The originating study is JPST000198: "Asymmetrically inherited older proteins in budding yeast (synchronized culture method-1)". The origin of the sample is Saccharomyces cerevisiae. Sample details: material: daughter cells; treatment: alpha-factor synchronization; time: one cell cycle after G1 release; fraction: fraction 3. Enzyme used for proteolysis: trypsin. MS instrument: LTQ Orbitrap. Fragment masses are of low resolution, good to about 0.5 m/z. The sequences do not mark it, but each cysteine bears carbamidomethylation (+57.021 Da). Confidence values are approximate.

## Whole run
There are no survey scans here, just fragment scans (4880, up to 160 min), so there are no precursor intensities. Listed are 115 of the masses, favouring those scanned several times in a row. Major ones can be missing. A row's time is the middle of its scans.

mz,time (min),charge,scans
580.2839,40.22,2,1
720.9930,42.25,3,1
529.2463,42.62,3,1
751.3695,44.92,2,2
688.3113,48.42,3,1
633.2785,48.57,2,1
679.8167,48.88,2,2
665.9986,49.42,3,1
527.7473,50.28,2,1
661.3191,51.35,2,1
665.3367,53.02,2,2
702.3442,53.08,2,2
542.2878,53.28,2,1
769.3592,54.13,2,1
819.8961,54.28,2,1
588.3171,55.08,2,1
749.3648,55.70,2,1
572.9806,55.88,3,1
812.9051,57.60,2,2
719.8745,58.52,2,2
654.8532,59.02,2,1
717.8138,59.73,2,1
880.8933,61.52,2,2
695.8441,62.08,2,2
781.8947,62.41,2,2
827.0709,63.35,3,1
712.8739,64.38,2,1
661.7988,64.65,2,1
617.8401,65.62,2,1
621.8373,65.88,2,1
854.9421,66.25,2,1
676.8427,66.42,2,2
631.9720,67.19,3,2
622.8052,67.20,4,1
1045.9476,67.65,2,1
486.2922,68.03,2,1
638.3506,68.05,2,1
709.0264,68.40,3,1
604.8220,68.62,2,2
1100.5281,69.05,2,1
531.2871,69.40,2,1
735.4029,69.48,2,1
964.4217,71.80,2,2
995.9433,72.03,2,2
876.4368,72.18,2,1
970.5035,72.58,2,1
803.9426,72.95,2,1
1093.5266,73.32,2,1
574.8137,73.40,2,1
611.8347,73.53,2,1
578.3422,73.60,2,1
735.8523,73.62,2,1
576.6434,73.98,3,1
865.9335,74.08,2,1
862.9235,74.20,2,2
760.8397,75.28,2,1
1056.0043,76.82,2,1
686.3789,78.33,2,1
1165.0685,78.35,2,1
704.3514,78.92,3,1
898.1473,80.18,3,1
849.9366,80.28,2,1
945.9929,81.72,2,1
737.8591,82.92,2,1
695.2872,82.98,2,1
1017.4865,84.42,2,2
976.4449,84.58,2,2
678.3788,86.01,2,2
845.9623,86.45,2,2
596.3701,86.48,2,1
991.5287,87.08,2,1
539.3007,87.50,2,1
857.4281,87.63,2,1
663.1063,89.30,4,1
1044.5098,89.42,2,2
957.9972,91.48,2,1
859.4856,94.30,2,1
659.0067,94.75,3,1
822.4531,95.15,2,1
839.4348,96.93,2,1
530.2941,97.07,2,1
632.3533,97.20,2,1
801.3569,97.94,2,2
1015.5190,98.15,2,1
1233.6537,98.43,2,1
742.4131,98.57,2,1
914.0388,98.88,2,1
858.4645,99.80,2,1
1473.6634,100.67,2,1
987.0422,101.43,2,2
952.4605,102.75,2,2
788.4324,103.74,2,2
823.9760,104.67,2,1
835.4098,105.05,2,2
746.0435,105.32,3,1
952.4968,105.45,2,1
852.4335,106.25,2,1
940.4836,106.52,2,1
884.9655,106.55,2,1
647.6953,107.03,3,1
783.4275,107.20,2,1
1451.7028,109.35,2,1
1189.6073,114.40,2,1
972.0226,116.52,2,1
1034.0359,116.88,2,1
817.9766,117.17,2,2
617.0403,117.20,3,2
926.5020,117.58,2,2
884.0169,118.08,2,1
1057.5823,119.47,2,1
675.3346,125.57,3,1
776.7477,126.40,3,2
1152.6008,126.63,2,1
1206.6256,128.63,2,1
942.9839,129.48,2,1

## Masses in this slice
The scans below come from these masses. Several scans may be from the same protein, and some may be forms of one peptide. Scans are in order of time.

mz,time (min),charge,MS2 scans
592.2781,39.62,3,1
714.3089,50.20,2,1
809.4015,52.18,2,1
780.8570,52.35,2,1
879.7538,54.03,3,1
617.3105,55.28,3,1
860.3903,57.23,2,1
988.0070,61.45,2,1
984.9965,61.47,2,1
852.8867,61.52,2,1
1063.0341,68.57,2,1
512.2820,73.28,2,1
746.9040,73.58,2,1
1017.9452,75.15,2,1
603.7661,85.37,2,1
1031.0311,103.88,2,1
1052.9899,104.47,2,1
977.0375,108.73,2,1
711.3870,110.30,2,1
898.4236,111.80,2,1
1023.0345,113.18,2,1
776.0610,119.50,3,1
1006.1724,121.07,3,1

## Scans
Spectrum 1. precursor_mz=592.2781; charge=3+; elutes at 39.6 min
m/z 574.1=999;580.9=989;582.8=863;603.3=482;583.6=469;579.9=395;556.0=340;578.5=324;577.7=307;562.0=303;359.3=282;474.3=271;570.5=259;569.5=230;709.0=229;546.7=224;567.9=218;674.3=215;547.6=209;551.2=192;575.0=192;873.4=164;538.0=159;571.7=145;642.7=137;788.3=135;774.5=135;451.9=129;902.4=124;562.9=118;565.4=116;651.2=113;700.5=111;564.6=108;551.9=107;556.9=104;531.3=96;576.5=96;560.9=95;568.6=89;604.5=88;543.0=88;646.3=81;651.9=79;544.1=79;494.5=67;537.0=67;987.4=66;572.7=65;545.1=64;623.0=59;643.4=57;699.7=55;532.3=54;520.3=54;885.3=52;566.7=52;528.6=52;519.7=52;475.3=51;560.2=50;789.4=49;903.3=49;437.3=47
Peptide call: KSSDIDQVNNAEDPSR
How sure: 99%
Fragment ions: 603.3 -> y5, 359.3 -> y3, 474.3 -> y4, 709.0 -> b13(2+), 674.3 -> y6, 551.2 -> b10(2+), 873.4 -> b8, 788.3 -> y7, 774.5 -> b7, 451.9 -> y8(2+), 902.4 -> y8, 565.4 -> y10(2+), 531.3 -> b5, 604.5 -> y5 iso1, 646.3 -> b6, 494.5 -> b9(2+), 987.4 -> b9, 623.0 -> y11(2+), 475.3 -> y4 iso1, 789.4 -> y7 iso1, 903.3 -> y8 iso1, 437.3 -> b8(2+)

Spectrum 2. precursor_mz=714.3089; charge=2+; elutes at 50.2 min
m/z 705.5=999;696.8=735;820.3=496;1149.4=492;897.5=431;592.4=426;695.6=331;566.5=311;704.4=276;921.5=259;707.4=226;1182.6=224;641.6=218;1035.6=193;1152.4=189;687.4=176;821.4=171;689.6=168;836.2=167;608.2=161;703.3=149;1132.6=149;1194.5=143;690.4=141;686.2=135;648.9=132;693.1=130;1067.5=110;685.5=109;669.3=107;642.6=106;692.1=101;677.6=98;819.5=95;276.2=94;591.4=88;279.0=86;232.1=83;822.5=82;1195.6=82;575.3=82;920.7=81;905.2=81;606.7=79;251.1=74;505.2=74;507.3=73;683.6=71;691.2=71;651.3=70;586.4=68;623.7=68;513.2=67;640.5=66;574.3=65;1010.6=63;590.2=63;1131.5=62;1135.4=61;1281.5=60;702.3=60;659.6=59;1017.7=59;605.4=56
Peptide call: MFNNTIDSNDEK
How sure: 99%
Fragment ions: 705.5 -> prec-H2O(2+), 820.3 -> y7, 1149.4 -> y10, 592.4 -> y5, 704.4 -> b6-NH3, 921.5 -> y8, 707.4 -> y6, 1035.6 -> y9, 1152.4 -> b10, 821.4 -> y7 iso1, 836.2 -> b7, 608.2 -> b5, 703.3 -> b6-H2O, 648.9 -> y11(2+), 276.2 -> y2, 591.4 -> b5-NH3, 279.0 -> b2, 575.3 -> y10(2+) or y5-NH3, 905.2 -> b8-H2O, 251.1 -> a2, 505.2 -> y4, 507.3 -> b4, 574.3 -> y5-H2O, 590.2 -> b5-H2O, 1131.5 -> y10-H2O, 1135.4 -> b10-NH3, 1281.5 -> b11

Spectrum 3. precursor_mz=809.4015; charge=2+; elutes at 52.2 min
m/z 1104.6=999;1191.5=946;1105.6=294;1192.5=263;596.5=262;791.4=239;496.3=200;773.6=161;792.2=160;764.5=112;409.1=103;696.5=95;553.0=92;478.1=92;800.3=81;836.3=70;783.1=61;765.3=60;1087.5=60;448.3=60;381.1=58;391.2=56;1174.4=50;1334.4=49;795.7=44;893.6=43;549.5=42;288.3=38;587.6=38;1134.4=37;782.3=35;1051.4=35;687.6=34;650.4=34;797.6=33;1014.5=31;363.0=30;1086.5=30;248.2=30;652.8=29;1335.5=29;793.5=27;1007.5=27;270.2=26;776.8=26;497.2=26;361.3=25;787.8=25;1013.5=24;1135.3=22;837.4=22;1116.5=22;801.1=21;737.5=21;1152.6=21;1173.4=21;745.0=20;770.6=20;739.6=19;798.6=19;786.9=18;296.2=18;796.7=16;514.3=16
Peptide call: EPSISPNENTTSITK
How sure: 99%
Fragment ions: 1104.6 -> y10, 1191.5 -> y11, 1105.6 -> y10 iso1, 1192.5 -> y11 iso1, 596.5 -> y11(2+), 496.3 -> b5-H2O, 764.5 -> y7, 409.1 -> b4-H2O, 696.5 -> y13(2+), 553.0 -> y10(2+), 800.3 -> prec-H2O(2+), 836.3 -> b8-H2O, 765.3 -> y7 iso1, 1087.5 -> y10-NH3, 448.3 -> y4, 893.6 -> y8, 549.5 -> y5, 1051.4 -> b10-H2O, 650.4 -> y6, 1086.5 -> y10-H2O, 248.2 -> y2, 1007.5 -> y9, 497.2 -> b5-H2O iso1, 361.3 -> y3, 1152.6 -> b11-H2O, 745.0 -> y14(2+), 296.2 -> b3-H2O, 514.3 -> b5

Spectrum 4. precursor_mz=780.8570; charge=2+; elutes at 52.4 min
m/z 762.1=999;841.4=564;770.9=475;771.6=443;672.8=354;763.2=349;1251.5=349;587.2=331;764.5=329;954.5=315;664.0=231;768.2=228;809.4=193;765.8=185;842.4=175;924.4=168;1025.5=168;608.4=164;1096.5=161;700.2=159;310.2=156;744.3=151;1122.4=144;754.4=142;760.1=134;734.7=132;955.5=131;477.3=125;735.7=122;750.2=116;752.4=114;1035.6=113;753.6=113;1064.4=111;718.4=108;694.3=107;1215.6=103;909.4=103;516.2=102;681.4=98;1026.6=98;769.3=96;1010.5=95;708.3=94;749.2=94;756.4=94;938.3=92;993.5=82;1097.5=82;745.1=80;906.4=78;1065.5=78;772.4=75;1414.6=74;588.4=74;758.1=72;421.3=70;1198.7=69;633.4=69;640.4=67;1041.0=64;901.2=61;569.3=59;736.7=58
Peptide call: SEEYQDKLEEYK
How sure: 99%
Fragment ions: 771.6 -> prec-H2O(2+), 672.8 -> y10(2+), 1251.5 -> b10, 809.4 -> y6, 924.4 -> y7, 608.4 -> y9(2+), 310.2 -> y2, 1122.4 -> b9, 1215.6 -> y9, 993.5 -> b8, 906.4 -> y7-H2O, 1414.6 -> b11, 421.3 -> y3-H2O

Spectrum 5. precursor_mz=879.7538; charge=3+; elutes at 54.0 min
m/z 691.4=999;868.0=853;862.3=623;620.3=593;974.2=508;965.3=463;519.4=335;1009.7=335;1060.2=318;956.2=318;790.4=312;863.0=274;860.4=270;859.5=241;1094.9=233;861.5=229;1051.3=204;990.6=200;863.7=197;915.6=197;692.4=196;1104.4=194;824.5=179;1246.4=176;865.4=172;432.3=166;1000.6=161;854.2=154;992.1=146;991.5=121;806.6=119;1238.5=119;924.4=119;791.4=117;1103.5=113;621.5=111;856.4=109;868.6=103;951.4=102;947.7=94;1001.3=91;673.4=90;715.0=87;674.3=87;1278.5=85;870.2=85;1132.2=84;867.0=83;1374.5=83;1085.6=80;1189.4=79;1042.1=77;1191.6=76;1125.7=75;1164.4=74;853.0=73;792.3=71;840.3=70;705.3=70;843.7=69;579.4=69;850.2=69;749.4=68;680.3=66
Peptide call: EEKPIGSVESSTDSSNISVATSGNNK
How sure: 99%
Fragment ions: 691.4 -> y7, 620.3 -> y6, 974.2 -> b19(2+), 965.3 -> b19-H2O(2+), 519.4 -> y5, 1009.7 -> b20(2+), 1060.2 -> b21(2+), 790.4 -> y8, 860.4 -> y9-NH3, 859.5 -> y9-H2O, 990.6 -> y10, 915.6 -> b18-H2O(2+), 692.4 -> y7 iso1, 1104.4 -> y11, 824.5 -> b16(2+), 432.3 -> y4, 1000.6 -> b20-H2O(2+), 991.5 -> y10 iso1, 924.4 -> b18(2+), 1103.5 -> b22(2+), 621.5 -> y6 iso1, 673.4 -> y7-H2O, 715.0 -> b14-H2O(2+), 1278.5 -> y13, 1132.2 -> b23(2+), 1189.4 -> b24(2+), 1191.6 -> y12, 1125.7 -> b11-H2O, 840.3 -> b8, 579.4 -> b5-H2O, 680.3 -> b13(2+)

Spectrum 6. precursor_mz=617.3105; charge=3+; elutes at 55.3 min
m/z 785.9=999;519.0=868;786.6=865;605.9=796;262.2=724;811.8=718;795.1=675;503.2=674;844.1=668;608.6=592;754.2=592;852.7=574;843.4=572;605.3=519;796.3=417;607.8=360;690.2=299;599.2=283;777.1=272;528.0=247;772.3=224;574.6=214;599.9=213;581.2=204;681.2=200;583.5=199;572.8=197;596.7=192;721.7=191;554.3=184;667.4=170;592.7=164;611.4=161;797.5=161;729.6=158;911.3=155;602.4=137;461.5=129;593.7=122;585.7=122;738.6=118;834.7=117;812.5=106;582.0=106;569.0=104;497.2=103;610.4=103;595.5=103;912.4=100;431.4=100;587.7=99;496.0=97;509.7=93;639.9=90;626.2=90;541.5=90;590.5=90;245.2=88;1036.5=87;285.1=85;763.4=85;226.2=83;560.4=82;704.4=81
Peptide call: EVDKRPTIDEIYEDK
How sure: 99%
Fragment ions: 785.9 -> b13-H2O(2+), 262.2 -> y2, 811.8 -> y13(2+), 795.1 -> b13(2+), 503.2 -> y12(3+), 754.2 -> y12(2+), 852.7 -> b14(2+), 843.4 -> b14-H2O(2+), 690.2 -> y11(2+), 528.0 -> b9(2+), 554.3 -> y4, 667.4 -> y5, 592.7 -> b10(2+), 911.3 -> y7, 912.4 -> y7 iso1, 541.5 -> y13(3+)

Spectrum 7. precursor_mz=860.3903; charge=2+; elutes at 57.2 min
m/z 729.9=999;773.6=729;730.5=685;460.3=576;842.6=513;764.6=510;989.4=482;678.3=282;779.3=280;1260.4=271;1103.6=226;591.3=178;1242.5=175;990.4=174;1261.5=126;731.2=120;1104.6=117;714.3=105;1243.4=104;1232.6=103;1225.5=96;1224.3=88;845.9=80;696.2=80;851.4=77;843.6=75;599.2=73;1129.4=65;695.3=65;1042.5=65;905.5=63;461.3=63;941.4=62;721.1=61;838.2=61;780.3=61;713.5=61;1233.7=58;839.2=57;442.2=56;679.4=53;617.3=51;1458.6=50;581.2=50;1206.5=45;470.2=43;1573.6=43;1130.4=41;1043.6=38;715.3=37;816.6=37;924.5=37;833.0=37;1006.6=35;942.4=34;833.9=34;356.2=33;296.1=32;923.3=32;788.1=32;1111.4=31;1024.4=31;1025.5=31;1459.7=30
Peptide call: SSSPEENPITSMPSEK
How sure: 99%
Fragment ions: 729.9 -> y13(2+), 773.6 -> y14(2+), 460.3 -> y4, 989.4 -> y9, 678.3 -> y6, 779.3 -> y7, 1260.4 -> b12, 1103.6 -> y10, 591.3 -> y5, 1242.5 -> b12-H2O, 990.4 -> y9 iso1, 1261.5 -> b12 iso1, 731.2 -> b7, 1104.6 -> y10 iso1, 714.3 -> b7-NH3, 1243.4 -> b12-H2O iso1, 1232.6 -> y11, 851.4 -> prec-H2O(2+), 599.2 -> b6-H2O, 1129.4 -> b11, 1042.5 -> b10, 461.3 -> y4 iso1, 941.4 -> b9, 780.3 -> y7 iso1, 1233.7 -> y11 iso1, 442.2 -> y4-H2O, 679.4 -> y6 iso1, 1458.6 -> y13, 470.2 -> b5-H2O, 1573.6 -> b15, 1130.4 -> b11 iso1, 1043.6 -> b10 iso1, 715.3 -> b7-NH3 iso1, 924.5 -> b9-NH3, 942.4 -> b9 iso1, 923.3 -> b9-H2O, 1111.4 -> b11-H2O, 1024.4 -> b10-H2O, 1459.7 -> y13 iso1

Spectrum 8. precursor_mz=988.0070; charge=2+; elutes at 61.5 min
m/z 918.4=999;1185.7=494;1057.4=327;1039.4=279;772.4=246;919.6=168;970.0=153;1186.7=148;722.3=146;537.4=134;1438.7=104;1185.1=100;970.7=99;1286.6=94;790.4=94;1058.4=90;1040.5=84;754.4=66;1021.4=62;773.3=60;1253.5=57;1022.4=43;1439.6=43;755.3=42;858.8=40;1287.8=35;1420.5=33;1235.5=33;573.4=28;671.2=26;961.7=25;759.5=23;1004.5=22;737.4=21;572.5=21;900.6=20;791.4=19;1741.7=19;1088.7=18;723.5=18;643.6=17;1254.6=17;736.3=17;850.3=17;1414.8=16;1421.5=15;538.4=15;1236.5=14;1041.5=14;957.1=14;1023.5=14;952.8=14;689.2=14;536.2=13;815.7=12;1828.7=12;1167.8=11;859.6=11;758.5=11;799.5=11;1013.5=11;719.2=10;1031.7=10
Peptide call: EESSQQTPGIPVGQPSLSK[+6.0201]
How sure: 50%
Alternatives: EESSQQTPGIPVGQPSISK[+6.0201] (50%)
The sequence fits with Ile and with Leu.
Fragment ions, assuming the first: 918.4 -> y9, 1185.7 -> y12, 1057.4 -> b10, 1039.4 -> b10-H2O, 772.4 -> b7-H2O or y15(2+), 919.6 -> y9 iso1, 1186.7 -> y12 iso1, 722.3 -> y7, 537.4 -> y5, 1438.7 -> b14, 1286.6 -> y13, 790.4 -> b7, 1058.4 -> b10 iso1, 1253.5 -> b12, 1439.6 -> b14 iso1, 858.8 -> y17(2+), 1287.8 -> y13 iso1, 1420.5 -> b14-H2O, 1235.5 -> b12-H2O, 671.2 -> b6-H2O, 791.4 -> b7 iso1, 723.5 -> y7 iso1, 1254.6 -> b12 iso1, 538.4 -> y5 iso1

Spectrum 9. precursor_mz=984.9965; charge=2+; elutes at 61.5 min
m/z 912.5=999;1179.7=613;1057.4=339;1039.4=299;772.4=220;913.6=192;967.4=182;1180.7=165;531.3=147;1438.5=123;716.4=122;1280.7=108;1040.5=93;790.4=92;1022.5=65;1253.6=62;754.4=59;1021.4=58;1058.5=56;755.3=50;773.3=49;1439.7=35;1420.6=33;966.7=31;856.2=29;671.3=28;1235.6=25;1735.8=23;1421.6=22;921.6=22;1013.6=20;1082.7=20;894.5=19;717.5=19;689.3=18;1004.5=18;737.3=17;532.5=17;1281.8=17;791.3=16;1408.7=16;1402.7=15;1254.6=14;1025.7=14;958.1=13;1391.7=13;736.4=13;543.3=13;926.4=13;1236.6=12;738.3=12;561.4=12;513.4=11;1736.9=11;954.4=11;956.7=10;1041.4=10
Peptide call: EESSQQTPGIPVGQPSLSK
How sure: 50%
Alternatives: EESSQQTPGIPVGQPSISK (50%)
The sequence fits with Ile and with Leu.
Fragment ions, assuming the first: 912.5 -> y9, 1179.7 -> y12, 1057.4 -> b10, 1039.4 -> b10-H2O, 772.4 -> b7-H2O, 913.6 -> y9 iso1, 1180.7 -> y12 iso1, 531.3 -> y5, 1438.5 -> b14, 716.4 -> y7, 1280.7 -> y13, 790.4 -> b7, 1253.6 -> b12, 1058.5 -> b10 iso1, 1439.7 -> b14 iso1, 1420.6 -> b14-H2O, 856.2 -> y17(2+), 671.3 -> b6-H2O, 1235.6 -> b12-H2O, 1735.8 -> b17, 717.5 -> y7 iso1, 532.5 -> y5 iso1, 1281.8 -> y13 iso1, 791.3 -> b7 iso1, 1254.6 -> b12 iso1, 543.3 -> b5-H2O, 926.4 -> b9-H2O, 1736.9 -> b17 iso1

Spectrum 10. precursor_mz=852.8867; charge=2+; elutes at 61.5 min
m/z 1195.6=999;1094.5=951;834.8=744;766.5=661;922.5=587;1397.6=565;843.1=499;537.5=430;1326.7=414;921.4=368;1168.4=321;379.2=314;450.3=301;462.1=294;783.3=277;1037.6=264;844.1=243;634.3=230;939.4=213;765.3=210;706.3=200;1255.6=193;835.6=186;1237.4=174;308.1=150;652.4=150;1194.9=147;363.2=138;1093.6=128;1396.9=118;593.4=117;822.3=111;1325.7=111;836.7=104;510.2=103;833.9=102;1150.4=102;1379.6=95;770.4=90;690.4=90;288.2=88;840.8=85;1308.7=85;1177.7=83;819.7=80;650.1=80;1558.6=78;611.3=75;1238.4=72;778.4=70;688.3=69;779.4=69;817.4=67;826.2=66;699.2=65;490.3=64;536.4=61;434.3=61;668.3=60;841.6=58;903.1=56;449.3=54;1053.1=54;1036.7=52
Peptide call: FCAMTGDGVNDSPSLK[+6.0201]
How sure: 99%
Fragment ions: 1195.6 -> y12, 1094.5 -> y11, 766.5 -> y7, 922.5 -> y9, 1397.6 -> y14, 537.5 -> y5, 1326.7 -> y13, 921.4 -> b9-H2O, 1168.4 -> b11, 379.2 -> b3, 450.3 -> y4, 462.1 -> y9(2+), 783.3 -> b7, 1037.6 -> y10, 634.3 -> y6-H2O, 939.4 -> b9, 765.3 -> b7-H2O, 1255.6 -> b12, 1237.4 -> b12-H2O, 308.1 -> b2, 652.4 -> y6, 593.4 -> b5-H2O, 822.3 -> b8-H2O, 510.2 -> b4, 1150.4 -> b11-H2O, 1379.6 -> y14-H2O, 770.4 -> y15-H2O(2+), 690.4 -> y14-H2O(2+), 1308.7 -> y13-H2O, 1177.7 -> y12-H2O, 611.3 -> b5, 668.3 -> b6

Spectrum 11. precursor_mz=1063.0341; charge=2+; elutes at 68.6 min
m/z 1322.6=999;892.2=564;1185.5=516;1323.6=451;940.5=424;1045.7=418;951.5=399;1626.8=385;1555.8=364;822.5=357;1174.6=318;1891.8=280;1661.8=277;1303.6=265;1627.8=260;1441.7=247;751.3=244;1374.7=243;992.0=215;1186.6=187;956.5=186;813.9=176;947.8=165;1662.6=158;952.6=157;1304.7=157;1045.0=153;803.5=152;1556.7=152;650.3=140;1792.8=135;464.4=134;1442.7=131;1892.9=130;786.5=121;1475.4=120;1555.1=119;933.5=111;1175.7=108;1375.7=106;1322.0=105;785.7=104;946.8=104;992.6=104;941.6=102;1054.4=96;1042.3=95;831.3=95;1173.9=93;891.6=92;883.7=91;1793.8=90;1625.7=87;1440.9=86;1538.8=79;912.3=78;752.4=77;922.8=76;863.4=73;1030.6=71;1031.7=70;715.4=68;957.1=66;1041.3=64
Peptide call: no peptide assigned

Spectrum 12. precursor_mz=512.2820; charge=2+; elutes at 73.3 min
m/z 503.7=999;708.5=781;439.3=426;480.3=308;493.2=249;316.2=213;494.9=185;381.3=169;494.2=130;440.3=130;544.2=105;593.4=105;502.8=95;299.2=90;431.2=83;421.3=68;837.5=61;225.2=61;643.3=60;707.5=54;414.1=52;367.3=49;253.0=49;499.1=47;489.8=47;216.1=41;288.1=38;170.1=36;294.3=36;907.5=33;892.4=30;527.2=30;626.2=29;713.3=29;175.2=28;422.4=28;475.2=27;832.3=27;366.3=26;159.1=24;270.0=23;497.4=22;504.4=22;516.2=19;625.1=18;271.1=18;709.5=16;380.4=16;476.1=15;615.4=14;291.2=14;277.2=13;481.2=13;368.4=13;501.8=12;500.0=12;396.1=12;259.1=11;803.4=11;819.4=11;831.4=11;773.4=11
Peptide call: WEDIVSLR[+6.0201]
How sure: 99%
Fragment ions: 503.7 -> prec-H2O(2+), 708.5 -> y6, 480.3 -> y4, 316.2 -> b2, 381.3 -> y3, 544.2 -> b4, 593.4 -> y5, 431.2 -> b3, 837.5 -> y7, 643.3 -> b5, 414.1 -> b3-NH3, 288.1 -> a2, 294.3 -> y2, 709.5 -> y6 iso1, 481.2 -> y4 iso1

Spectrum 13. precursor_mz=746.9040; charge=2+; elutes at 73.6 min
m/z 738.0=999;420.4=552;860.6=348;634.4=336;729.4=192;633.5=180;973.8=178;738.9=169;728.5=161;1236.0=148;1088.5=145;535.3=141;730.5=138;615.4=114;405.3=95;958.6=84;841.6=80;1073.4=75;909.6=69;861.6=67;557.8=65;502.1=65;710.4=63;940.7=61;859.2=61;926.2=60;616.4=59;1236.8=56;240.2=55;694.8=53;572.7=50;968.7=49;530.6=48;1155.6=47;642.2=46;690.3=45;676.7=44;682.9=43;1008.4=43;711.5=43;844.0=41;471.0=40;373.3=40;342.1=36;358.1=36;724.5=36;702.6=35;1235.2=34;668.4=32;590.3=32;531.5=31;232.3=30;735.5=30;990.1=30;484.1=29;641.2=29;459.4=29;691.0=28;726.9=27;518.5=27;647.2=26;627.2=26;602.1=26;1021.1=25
Peptide call: EKFDIIIVDTSGR
How sure: 99%
Fragment ions: 738.0 -> prec-H2O(2+), 420.4 -> y4, 860.6 -> y8, 634.4 -> y6, 729.4 -> b6-NH3 or y7-H2O, 633.5 -> b5, 973.8 -> y9, 728.5 -> b6-H2O, 1236.0 -> y11, 1088.5 -> y10, 535.3 -> y5, 615.4 -> b5-H2O, 405.3 -> b3, 958.6 -> b8, 841.6 -> b7-H2O, 861.6 -> y8 iso1, 940.7 -> b8-H2O, 1236.8 -> y11 iso1, 240.2 -> b2-H2O, 232.3 -> y2

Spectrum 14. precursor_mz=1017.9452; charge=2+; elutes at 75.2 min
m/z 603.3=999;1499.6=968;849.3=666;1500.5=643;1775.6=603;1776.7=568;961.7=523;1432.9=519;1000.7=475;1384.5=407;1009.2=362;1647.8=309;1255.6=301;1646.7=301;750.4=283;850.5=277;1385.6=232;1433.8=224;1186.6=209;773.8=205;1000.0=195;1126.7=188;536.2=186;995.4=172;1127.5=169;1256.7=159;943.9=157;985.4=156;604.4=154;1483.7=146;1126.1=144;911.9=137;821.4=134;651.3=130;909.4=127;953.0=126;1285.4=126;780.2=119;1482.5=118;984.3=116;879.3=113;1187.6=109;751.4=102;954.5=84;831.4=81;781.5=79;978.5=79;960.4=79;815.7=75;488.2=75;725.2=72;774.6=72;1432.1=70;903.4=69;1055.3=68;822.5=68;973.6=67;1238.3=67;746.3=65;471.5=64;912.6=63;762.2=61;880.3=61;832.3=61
Peptide call: RCGNDFVYNEEDFEKL
How sure: 99%
Fragment ions: 603.3 -> b5, 1499.6 -> b12, 849.3 -> b7, 1500.5 -> b12 iso1, 1775.6 -> b14, 1776.7 -> b14 iso1, 1432.9 -> y11, 1384.5 -> b11, 1009.2 -> prec-H2O(2+), 1647.8 -> b13 iso1, 1255.6 -> b10, 1646.7 -> b13, 750.4 -> b6, 850.5 -> b7 iso1, 1385.6 -> b11 iso1, 1433.8 -> y11 iso1, 1186.6 -> y9, 1126.7 -> b9, 536.2 -> y4, 995.4 -> b8-NH3, 1256.7 -> b10 iso1, 604.4 -> b5 iso1, 821.4 -> a7, 651.3 -> y5, 909.4 -> y7, 1285.4 -> y10, 780.2 -> y6, 1187.6 -> y9 iso1, 751.4 -> b6 iso1, 831.4 -> b7-H2O or y13(2+), 488.2 -> b4, 762.2 -> y6-H2O

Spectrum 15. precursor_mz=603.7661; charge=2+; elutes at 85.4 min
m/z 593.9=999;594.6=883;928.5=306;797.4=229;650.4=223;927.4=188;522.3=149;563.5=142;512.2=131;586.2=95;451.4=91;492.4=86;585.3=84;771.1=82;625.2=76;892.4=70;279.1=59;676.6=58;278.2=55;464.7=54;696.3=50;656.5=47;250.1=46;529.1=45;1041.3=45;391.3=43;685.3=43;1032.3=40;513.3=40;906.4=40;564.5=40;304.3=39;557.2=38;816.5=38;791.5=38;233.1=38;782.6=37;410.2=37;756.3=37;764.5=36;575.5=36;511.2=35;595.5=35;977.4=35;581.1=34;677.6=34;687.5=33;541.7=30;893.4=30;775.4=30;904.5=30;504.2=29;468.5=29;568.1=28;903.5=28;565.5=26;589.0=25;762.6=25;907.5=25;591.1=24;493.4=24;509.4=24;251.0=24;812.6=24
Peptide call: YDMFQAFER
How sure: 99%
Fragment ions: 594.6 -> prec-H2O(2+), 928.5 -> y7, 797.4 -> y6, 650.4 -> y5, 522.3 -> y4, 451.4 -> y3, 279.1 -> b2, 685.3 -> b5, 304.3 -> y2, 557.2 -> b4, 410.2 -> b3, 756.3 -> b6, 903.5 -> b7

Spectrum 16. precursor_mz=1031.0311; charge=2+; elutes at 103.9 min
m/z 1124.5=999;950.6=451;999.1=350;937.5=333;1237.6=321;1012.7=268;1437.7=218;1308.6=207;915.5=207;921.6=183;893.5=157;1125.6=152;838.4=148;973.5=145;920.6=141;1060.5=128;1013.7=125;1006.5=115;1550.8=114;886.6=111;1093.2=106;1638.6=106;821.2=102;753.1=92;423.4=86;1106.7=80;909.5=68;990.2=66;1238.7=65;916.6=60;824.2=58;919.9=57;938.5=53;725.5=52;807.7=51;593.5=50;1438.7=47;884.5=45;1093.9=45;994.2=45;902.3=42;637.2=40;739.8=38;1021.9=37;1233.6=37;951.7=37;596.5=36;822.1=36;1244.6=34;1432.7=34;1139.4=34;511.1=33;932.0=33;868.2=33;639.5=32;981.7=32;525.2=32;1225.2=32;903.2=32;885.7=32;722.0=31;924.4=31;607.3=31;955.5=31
Peptide call: VPANEIEAISSPLM[+15.9949]GIFEK
How sure: 98%
Fragment ions: 1124.5 -> y10, 950.6 -> y8, 937.5 -> b9, 1237.6 -> y11, 1437.7 -> y13, 1308.6 -> y12, 1125.6 -> y10 iso1, 1006.5 -> b10-H2O, 1550.8 -> y14, 423.4 -> y3, 909.5 -> a9, 1238.7 -> y11 iso1, 938.5 -> b9 iso1, 725.5 -> a7, 1438.7 -> y13 iso1, 1021.9 -> prec-H2O(2+), 951.7 -> y8 iso1, 511.1 -> b5, 981.7 -> y18(2+), 607.3 -> b6-NH3

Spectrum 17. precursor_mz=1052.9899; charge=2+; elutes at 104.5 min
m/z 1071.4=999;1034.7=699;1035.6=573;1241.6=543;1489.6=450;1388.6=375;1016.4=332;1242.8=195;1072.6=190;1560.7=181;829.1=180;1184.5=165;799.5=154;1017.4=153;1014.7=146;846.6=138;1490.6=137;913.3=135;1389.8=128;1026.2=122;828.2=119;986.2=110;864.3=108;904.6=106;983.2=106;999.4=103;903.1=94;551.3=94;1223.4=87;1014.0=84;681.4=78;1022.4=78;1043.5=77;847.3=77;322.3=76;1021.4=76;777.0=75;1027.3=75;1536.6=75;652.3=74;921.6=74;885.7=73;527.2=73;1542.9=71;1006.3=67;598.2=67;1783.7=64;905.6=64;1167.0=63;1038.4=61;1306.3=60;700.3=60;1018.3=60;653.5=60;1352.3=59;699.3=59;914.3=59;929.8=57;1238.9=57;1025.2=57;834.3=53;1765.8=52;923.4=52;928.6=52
Peptide call: ENGMLATFGIGTNFTNDFR
How sure: 99%
Fragment ions: 1071.4 -> y9, 1034.7 -> b10, 1035.6 -> b10 iso1, 1241.6 -> y11, 1489.6 -> y13, 1388.6 -> y12, 1016.4 -> b10-H2O, 1242.8 -> y11 iso1, 1072.6 -> y9 iso1, 1560.7 -> y14, 1184.5 -> y10, 799.5 -> y6, 1017.4 -> b10-H2O iso1, 1014.7 -> y8, 846.6 -> b8-H2O, 1490.6 -> y13 iso1, 913.3 -> y7, 1389.8 -> y12 iso1, 864.3 -> b8, 903.1 -> y16(2+), 551.3 -> y4, 847.3 -> b8-NH3, 322.3 -> y2, 1536.6 -> b15-H2O, 652.3 -> y5, 921.6 -> b9, 527.2 -> b5-H2O, 1542.9 -> y14-H2O, 598.2 -> b6-H2O, 1783.7 -> b17, 700.3 -> b7-NH3, 699.3 -> b7-H2O, 914.3 -> y7 iso1, 1765.8 -> b17-H2O

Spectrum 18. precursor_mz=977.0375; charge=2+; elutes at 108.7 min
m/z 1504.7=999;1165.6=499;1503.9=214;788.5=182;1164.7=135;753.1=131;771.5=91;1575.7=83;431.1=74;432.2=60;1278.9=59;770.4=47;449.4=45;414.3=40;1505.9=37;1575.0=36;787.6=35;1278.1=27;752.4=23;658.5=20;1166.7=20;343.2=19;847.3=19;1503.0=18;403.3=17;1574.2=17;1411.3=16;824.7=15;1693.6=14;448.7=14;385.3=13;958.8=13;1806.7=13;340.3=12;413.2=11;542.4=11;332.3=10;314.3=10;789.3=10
Peptide call: unassigned

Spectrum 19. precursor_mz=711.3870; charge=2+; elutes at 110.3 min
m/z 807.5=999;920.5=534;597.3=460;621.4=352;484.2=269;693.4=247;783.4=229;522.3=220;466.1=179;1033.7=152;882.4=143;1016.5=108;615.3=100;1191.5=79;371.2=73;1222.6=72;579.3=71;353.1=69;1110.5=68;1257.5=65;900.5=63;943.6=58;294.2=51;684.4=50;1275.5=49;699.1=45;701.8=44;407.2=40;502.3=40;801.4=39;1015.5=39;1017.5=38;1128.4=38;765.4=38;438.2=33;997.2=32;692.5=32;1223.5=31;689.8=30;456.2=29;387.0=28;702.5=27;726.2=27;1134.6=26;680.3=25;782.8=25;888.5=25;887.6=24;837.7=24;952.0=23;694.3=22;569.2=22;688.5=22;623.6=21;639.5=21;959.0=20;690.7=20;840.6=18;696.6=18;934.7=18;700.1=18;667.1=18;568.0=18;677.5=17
Peptide call: ETGTLLWVDIFK
How sure: 99%
Fragment ions: 807.5 -> y6, 920.5 -> y7, 597.3 -> b6-H2O, 621.4 -> y5, 484.2 -> b5-H2O, 783.4 -> b7-H2O, 522.3 -> y4, 1033.7 -> y8, 882.4 -> b8-H2O, 615.3 -> b6, 371.2 -> b4-H2O, 900.5 -> b8, 294.2 -> y2, 407.2 -> y3, 502.3 -> b5, 801.4 -> b7, 1015.5 -> b9, 702.5 -> prec-H2O(2+), 1134.6 -> y9

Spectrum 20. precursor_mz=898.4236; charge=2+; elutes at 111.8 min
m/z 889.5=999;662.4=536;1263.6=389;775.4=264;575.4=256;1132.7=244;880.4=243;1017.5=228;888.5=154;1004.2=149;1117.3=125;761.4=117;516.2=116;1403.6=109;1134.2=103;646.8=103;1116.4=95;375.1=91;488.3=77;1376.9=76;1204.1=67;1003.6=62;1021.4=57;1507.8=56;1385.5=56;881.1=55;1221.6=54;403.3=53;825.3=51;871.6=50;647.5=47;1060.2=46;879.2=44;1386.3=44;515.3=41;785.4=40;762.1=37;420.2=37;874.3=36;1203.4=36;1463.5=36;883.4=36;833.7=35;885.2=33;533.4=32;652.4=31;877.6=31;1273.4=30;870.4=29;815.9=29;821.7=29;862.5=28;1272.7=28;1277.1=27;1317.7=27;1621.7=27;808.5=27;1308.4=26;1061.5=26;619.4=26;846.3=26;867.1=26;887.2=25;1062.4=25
Peptide call: QCMIMDELLSSIAER
How sure: 99%
Fragment ions: 889.5 -> prec-H2O(2+), 662.4 -> y6, 1263.6 -> y11, 775.4 -> y7, 575.4 -> y5, 1132.7 -> y10, 880.4 -> a7, 1017.5 -> y9, 888.5 -> y8, 761.4 -> b6-H2O, 516.2 -> b4-NH3, 1403.6 -> b12-H2O, 1116.4 -> b9-H2O, 375.1 -> y3, 488.3 -> y4, 1376.9 -> y12, 1003.6 -> b8-H2O, 1021.4 -> b8, 1507.8 -> y13, 1221.6 -> b10, 403.3 -> b3-NH3, 871.6 -> y8-NH3, 515.3 -> b4-H2O, 420.2 -> b3, 1621.7 -> b14, 1308.4 -> b11

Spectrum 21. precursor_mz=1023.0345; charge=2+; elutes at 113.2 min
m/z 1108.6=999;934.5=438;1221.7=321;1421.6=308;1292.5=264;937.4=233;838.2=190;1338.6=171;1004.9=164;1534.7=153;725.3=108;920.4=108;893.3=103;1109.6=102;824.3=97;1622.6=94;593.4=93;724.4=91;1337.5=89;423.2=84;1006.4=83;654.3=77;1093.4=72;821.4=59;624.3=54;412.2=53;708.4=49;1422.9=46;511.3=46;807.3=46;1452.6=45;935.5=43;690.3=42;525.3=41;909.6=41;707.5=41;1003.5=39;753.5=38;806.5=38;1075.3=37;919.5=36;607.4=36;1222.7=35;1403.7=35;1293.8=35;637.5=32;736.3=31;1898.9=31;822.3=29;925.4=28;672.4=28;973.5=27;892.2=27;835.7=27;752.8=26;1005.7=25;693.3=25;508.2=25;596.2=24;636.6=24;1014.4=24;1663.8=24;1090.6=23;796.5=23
Compared with scan 16, this peptide measures about 15.99 Da lighter. Shared peaks include that scan's b9 and y3. Shifted by that mass: scan 16's y8 to 934.5, y10 to 1108.6, y11 to 1221.7, y12 to 1292.5, y13 to 1421.6.
Peptide call: VPANEIEAISSPLMGIFEK
How sure: 99%
Fragment ions: 1108.6 -> y10, 934.5 -> y8, 1221.7 -> y11, 1421.6 -> y13, 1292.5 -> y12, 937.4 -> b9, 1534.7 -> y14, 725.3 -> a7, 920.4 -> b9-NH3, 1109.6 -> y10 iso1, 824.3 -> b8, 1622.6 -> b16, 593.4 -> y5, 724.4 -> y6, 423.2 -> y3, 1006.4 -> b10-H2O, 1093.4 -> b11-H2O, 624.3 -> b6, 807.3 -> b8-NH3, 1452.6 -> b14, 935.5 -> y8 iso1, 909.6 -> a9, 1003.5 -> y9-H2O, 753.5 -> b7, 806.5 -> b8-H2O, 919.5 -> b9-H2O, 607.4 -> b6-NH3, 1222.7 -> y11 iso1, 1403.7 -> y13-H2O, 1293.8 -> a13, 736.3 -> b7-NH3, 1898.9 -> b18, 973.5 -> y18(2+), 596.2 -> a6, 1663.8 -> y15, 1090.6 -> y10-H2O, 796.5 -> a8

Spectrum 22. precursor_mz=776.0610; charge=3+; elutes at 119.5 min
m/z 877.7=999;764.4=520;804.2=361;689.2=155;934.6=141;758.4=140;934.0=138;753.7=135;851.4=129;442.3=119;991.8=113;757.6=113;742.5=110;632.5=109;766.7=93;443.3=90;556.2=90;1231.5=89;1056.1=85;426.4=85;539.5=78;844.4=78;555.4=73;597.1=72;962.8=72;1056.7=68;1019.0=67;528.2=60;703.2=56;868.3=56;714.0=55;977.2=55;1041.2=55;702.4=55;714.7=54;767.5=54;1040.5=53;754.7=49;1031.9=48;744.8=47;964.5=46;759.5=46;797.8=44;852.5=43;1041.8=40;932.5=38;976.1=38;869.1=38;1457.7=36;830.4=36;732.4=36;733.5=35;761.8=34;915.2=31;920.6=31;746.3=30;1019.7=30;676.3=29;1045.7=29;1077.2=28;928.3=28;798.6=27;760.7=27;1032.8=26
Peptide call: QSEDIFTELADILHSNQIPR
How sure: 99%
Fragment ions: 877.7 -> y15(2+), 804.2 -> y14(2+), 689.2 -> y12(2+), 934.0 -> y16(2+), 753.7 -> y13(2+), 851.4 -> y7, 442.3 -> b4-H2O, 991.8 -> y17(2+), 632.5 -> y11(2+), 556.2 -> b5-NH3, 1231.5 -> b11-H2O, 1056.1 -> y18(2+), 426.4 -> y7(2+), 597.1 -> y10(2+), 964.5 -> y8, 852.5 -> y7 iso1, 932.5 -> b8-H2O, 1457.7 -> b13-H2O

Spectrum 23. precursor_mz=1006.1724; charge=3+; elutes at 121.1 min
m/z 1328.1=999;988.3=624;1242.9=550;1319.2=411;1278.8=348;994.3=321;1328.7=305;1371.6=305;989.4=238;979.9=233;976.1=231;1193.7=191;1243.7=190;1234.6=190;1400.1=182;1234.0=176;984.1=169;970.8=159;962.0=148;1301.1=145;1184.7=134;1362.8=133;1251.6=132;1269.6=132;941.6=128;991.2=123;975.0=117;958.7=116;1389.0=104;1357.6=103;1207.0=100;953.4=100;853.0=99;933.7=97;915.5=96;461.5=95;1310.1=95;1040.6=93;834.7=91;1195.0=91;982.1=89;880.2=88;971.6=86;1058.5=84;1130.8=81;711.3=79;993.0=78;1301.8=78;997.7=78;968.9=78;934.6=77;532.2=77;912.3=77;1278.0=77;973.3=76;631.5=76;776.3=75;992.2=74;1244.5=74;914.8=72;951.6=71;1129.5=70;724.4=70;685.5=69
Peptide call: GGSTIVLTDDVSLQNFMTHLQQVAVSGQA
How sure: 99%
Fragment ions: 1328.1 -> b25(2+), 1242.9 -> b23(2+) or y23-H2O(2+), 1319.2 -> b25-H2O(2+), 1278.8 -> b24(2+), 1371.6 -> b26(2+), 979.9 -> y18(2+), 1193.7 -> b22(2+), 1301.1 -> y24(2+), 1184.7 -> b22-H2O(2+), 1362.8 -> b26-H2O(2+), 1251.6 -> y23(2+), 1357.6 -> y25(2+), 461.5 -> y5, 1040.6 -> b11-H2O, 1195.0 -> y22(2+), 880.2 -> y16(2+), 1058.5 -> b11, 711.3 -> b8-H2O, 532.2 -> y6, 631.5 -> y7, 1129.5 -> b21(2+)

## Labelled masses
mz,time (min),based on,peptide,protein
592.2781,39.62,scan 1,KSSDIDQVNNAEDPSR,CRN1
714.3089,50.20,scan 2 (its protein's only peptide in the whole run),MFNNTIDSNDEK,GCD14 (rests on one peptide)
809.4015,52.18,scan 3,EPSISPNENTTSITK,ECM32
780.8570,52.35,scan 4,SEEYQDKLEEYK,YLR419W
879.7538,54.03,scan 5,EEKPIGSVESSTDSSNISVATSGNNK,EAP1
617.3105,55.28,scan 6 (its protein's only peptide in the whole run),EVDKRPTIDEIYEDK,PSK2 (rests on one peptide)
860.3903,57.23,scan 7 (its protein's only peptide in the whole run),SSSPEENPITSMPSEK,BOI2 (rests on one peptide)
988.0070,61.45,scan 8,EESSQQTPGIPVGQPSLSK[+6.0201] (I or L uncertain),EAP1
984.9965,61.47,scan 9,EESSQQTPGIPVGQPSLSK (I or L uncertain),EAP1
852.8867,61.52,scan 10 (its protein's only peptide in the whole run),FCAMTGDGVNDSPSLK[+6.0201],ENA2 (or a close relative) (rests on one peptide)
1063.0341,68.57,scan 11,unknown,-
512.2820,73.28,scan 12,WEDIVSLR[+6.0201],NUP133
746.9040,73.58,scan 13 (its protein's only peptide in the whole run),EKFDIIIVDTSGR,SRP54 (rests on one peptide)
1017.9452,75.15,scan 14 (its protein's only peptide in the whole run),RCGNDFVYNEEDFEKL,NOT5 (rests on one peptide)
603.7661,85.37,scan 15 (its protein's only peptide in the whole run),YDMFQAFER,MNN1 (rests on one peptide)
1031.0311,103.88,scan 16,VPANEIEAISSPLM[+15.9949]GIFEK,GDI1
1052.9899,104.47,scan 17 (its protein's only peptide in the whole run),ENGMLATFGIGTNFTNDFR,NPT1 (rests on one peptide)
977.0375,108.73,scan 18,unknown,-
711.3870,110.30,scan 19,ETGTLLWVDIFK,YBR053C
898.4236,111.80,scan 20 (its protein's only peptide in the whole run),QCMIMDELLSSIAER,DIB1 (rests on one peptide)
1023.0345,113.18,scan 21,VPANEIEAISSPLMGIFEK,GDI1
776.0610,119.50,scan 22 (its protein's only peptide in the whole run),QSEDIFTELADILHSNQIPR,DPH6 (rests on one peptide)
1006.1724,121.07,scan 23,GGSTIVLTDDVSLQNFMTHLQQVAVSGQA,SEC23

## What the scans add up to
- Scans 5, 8 and 9: 2 peptides of Protein EAP1 (EAP1, P36041). These scans cover residues 47-72 and 296-314 of its 632 residues.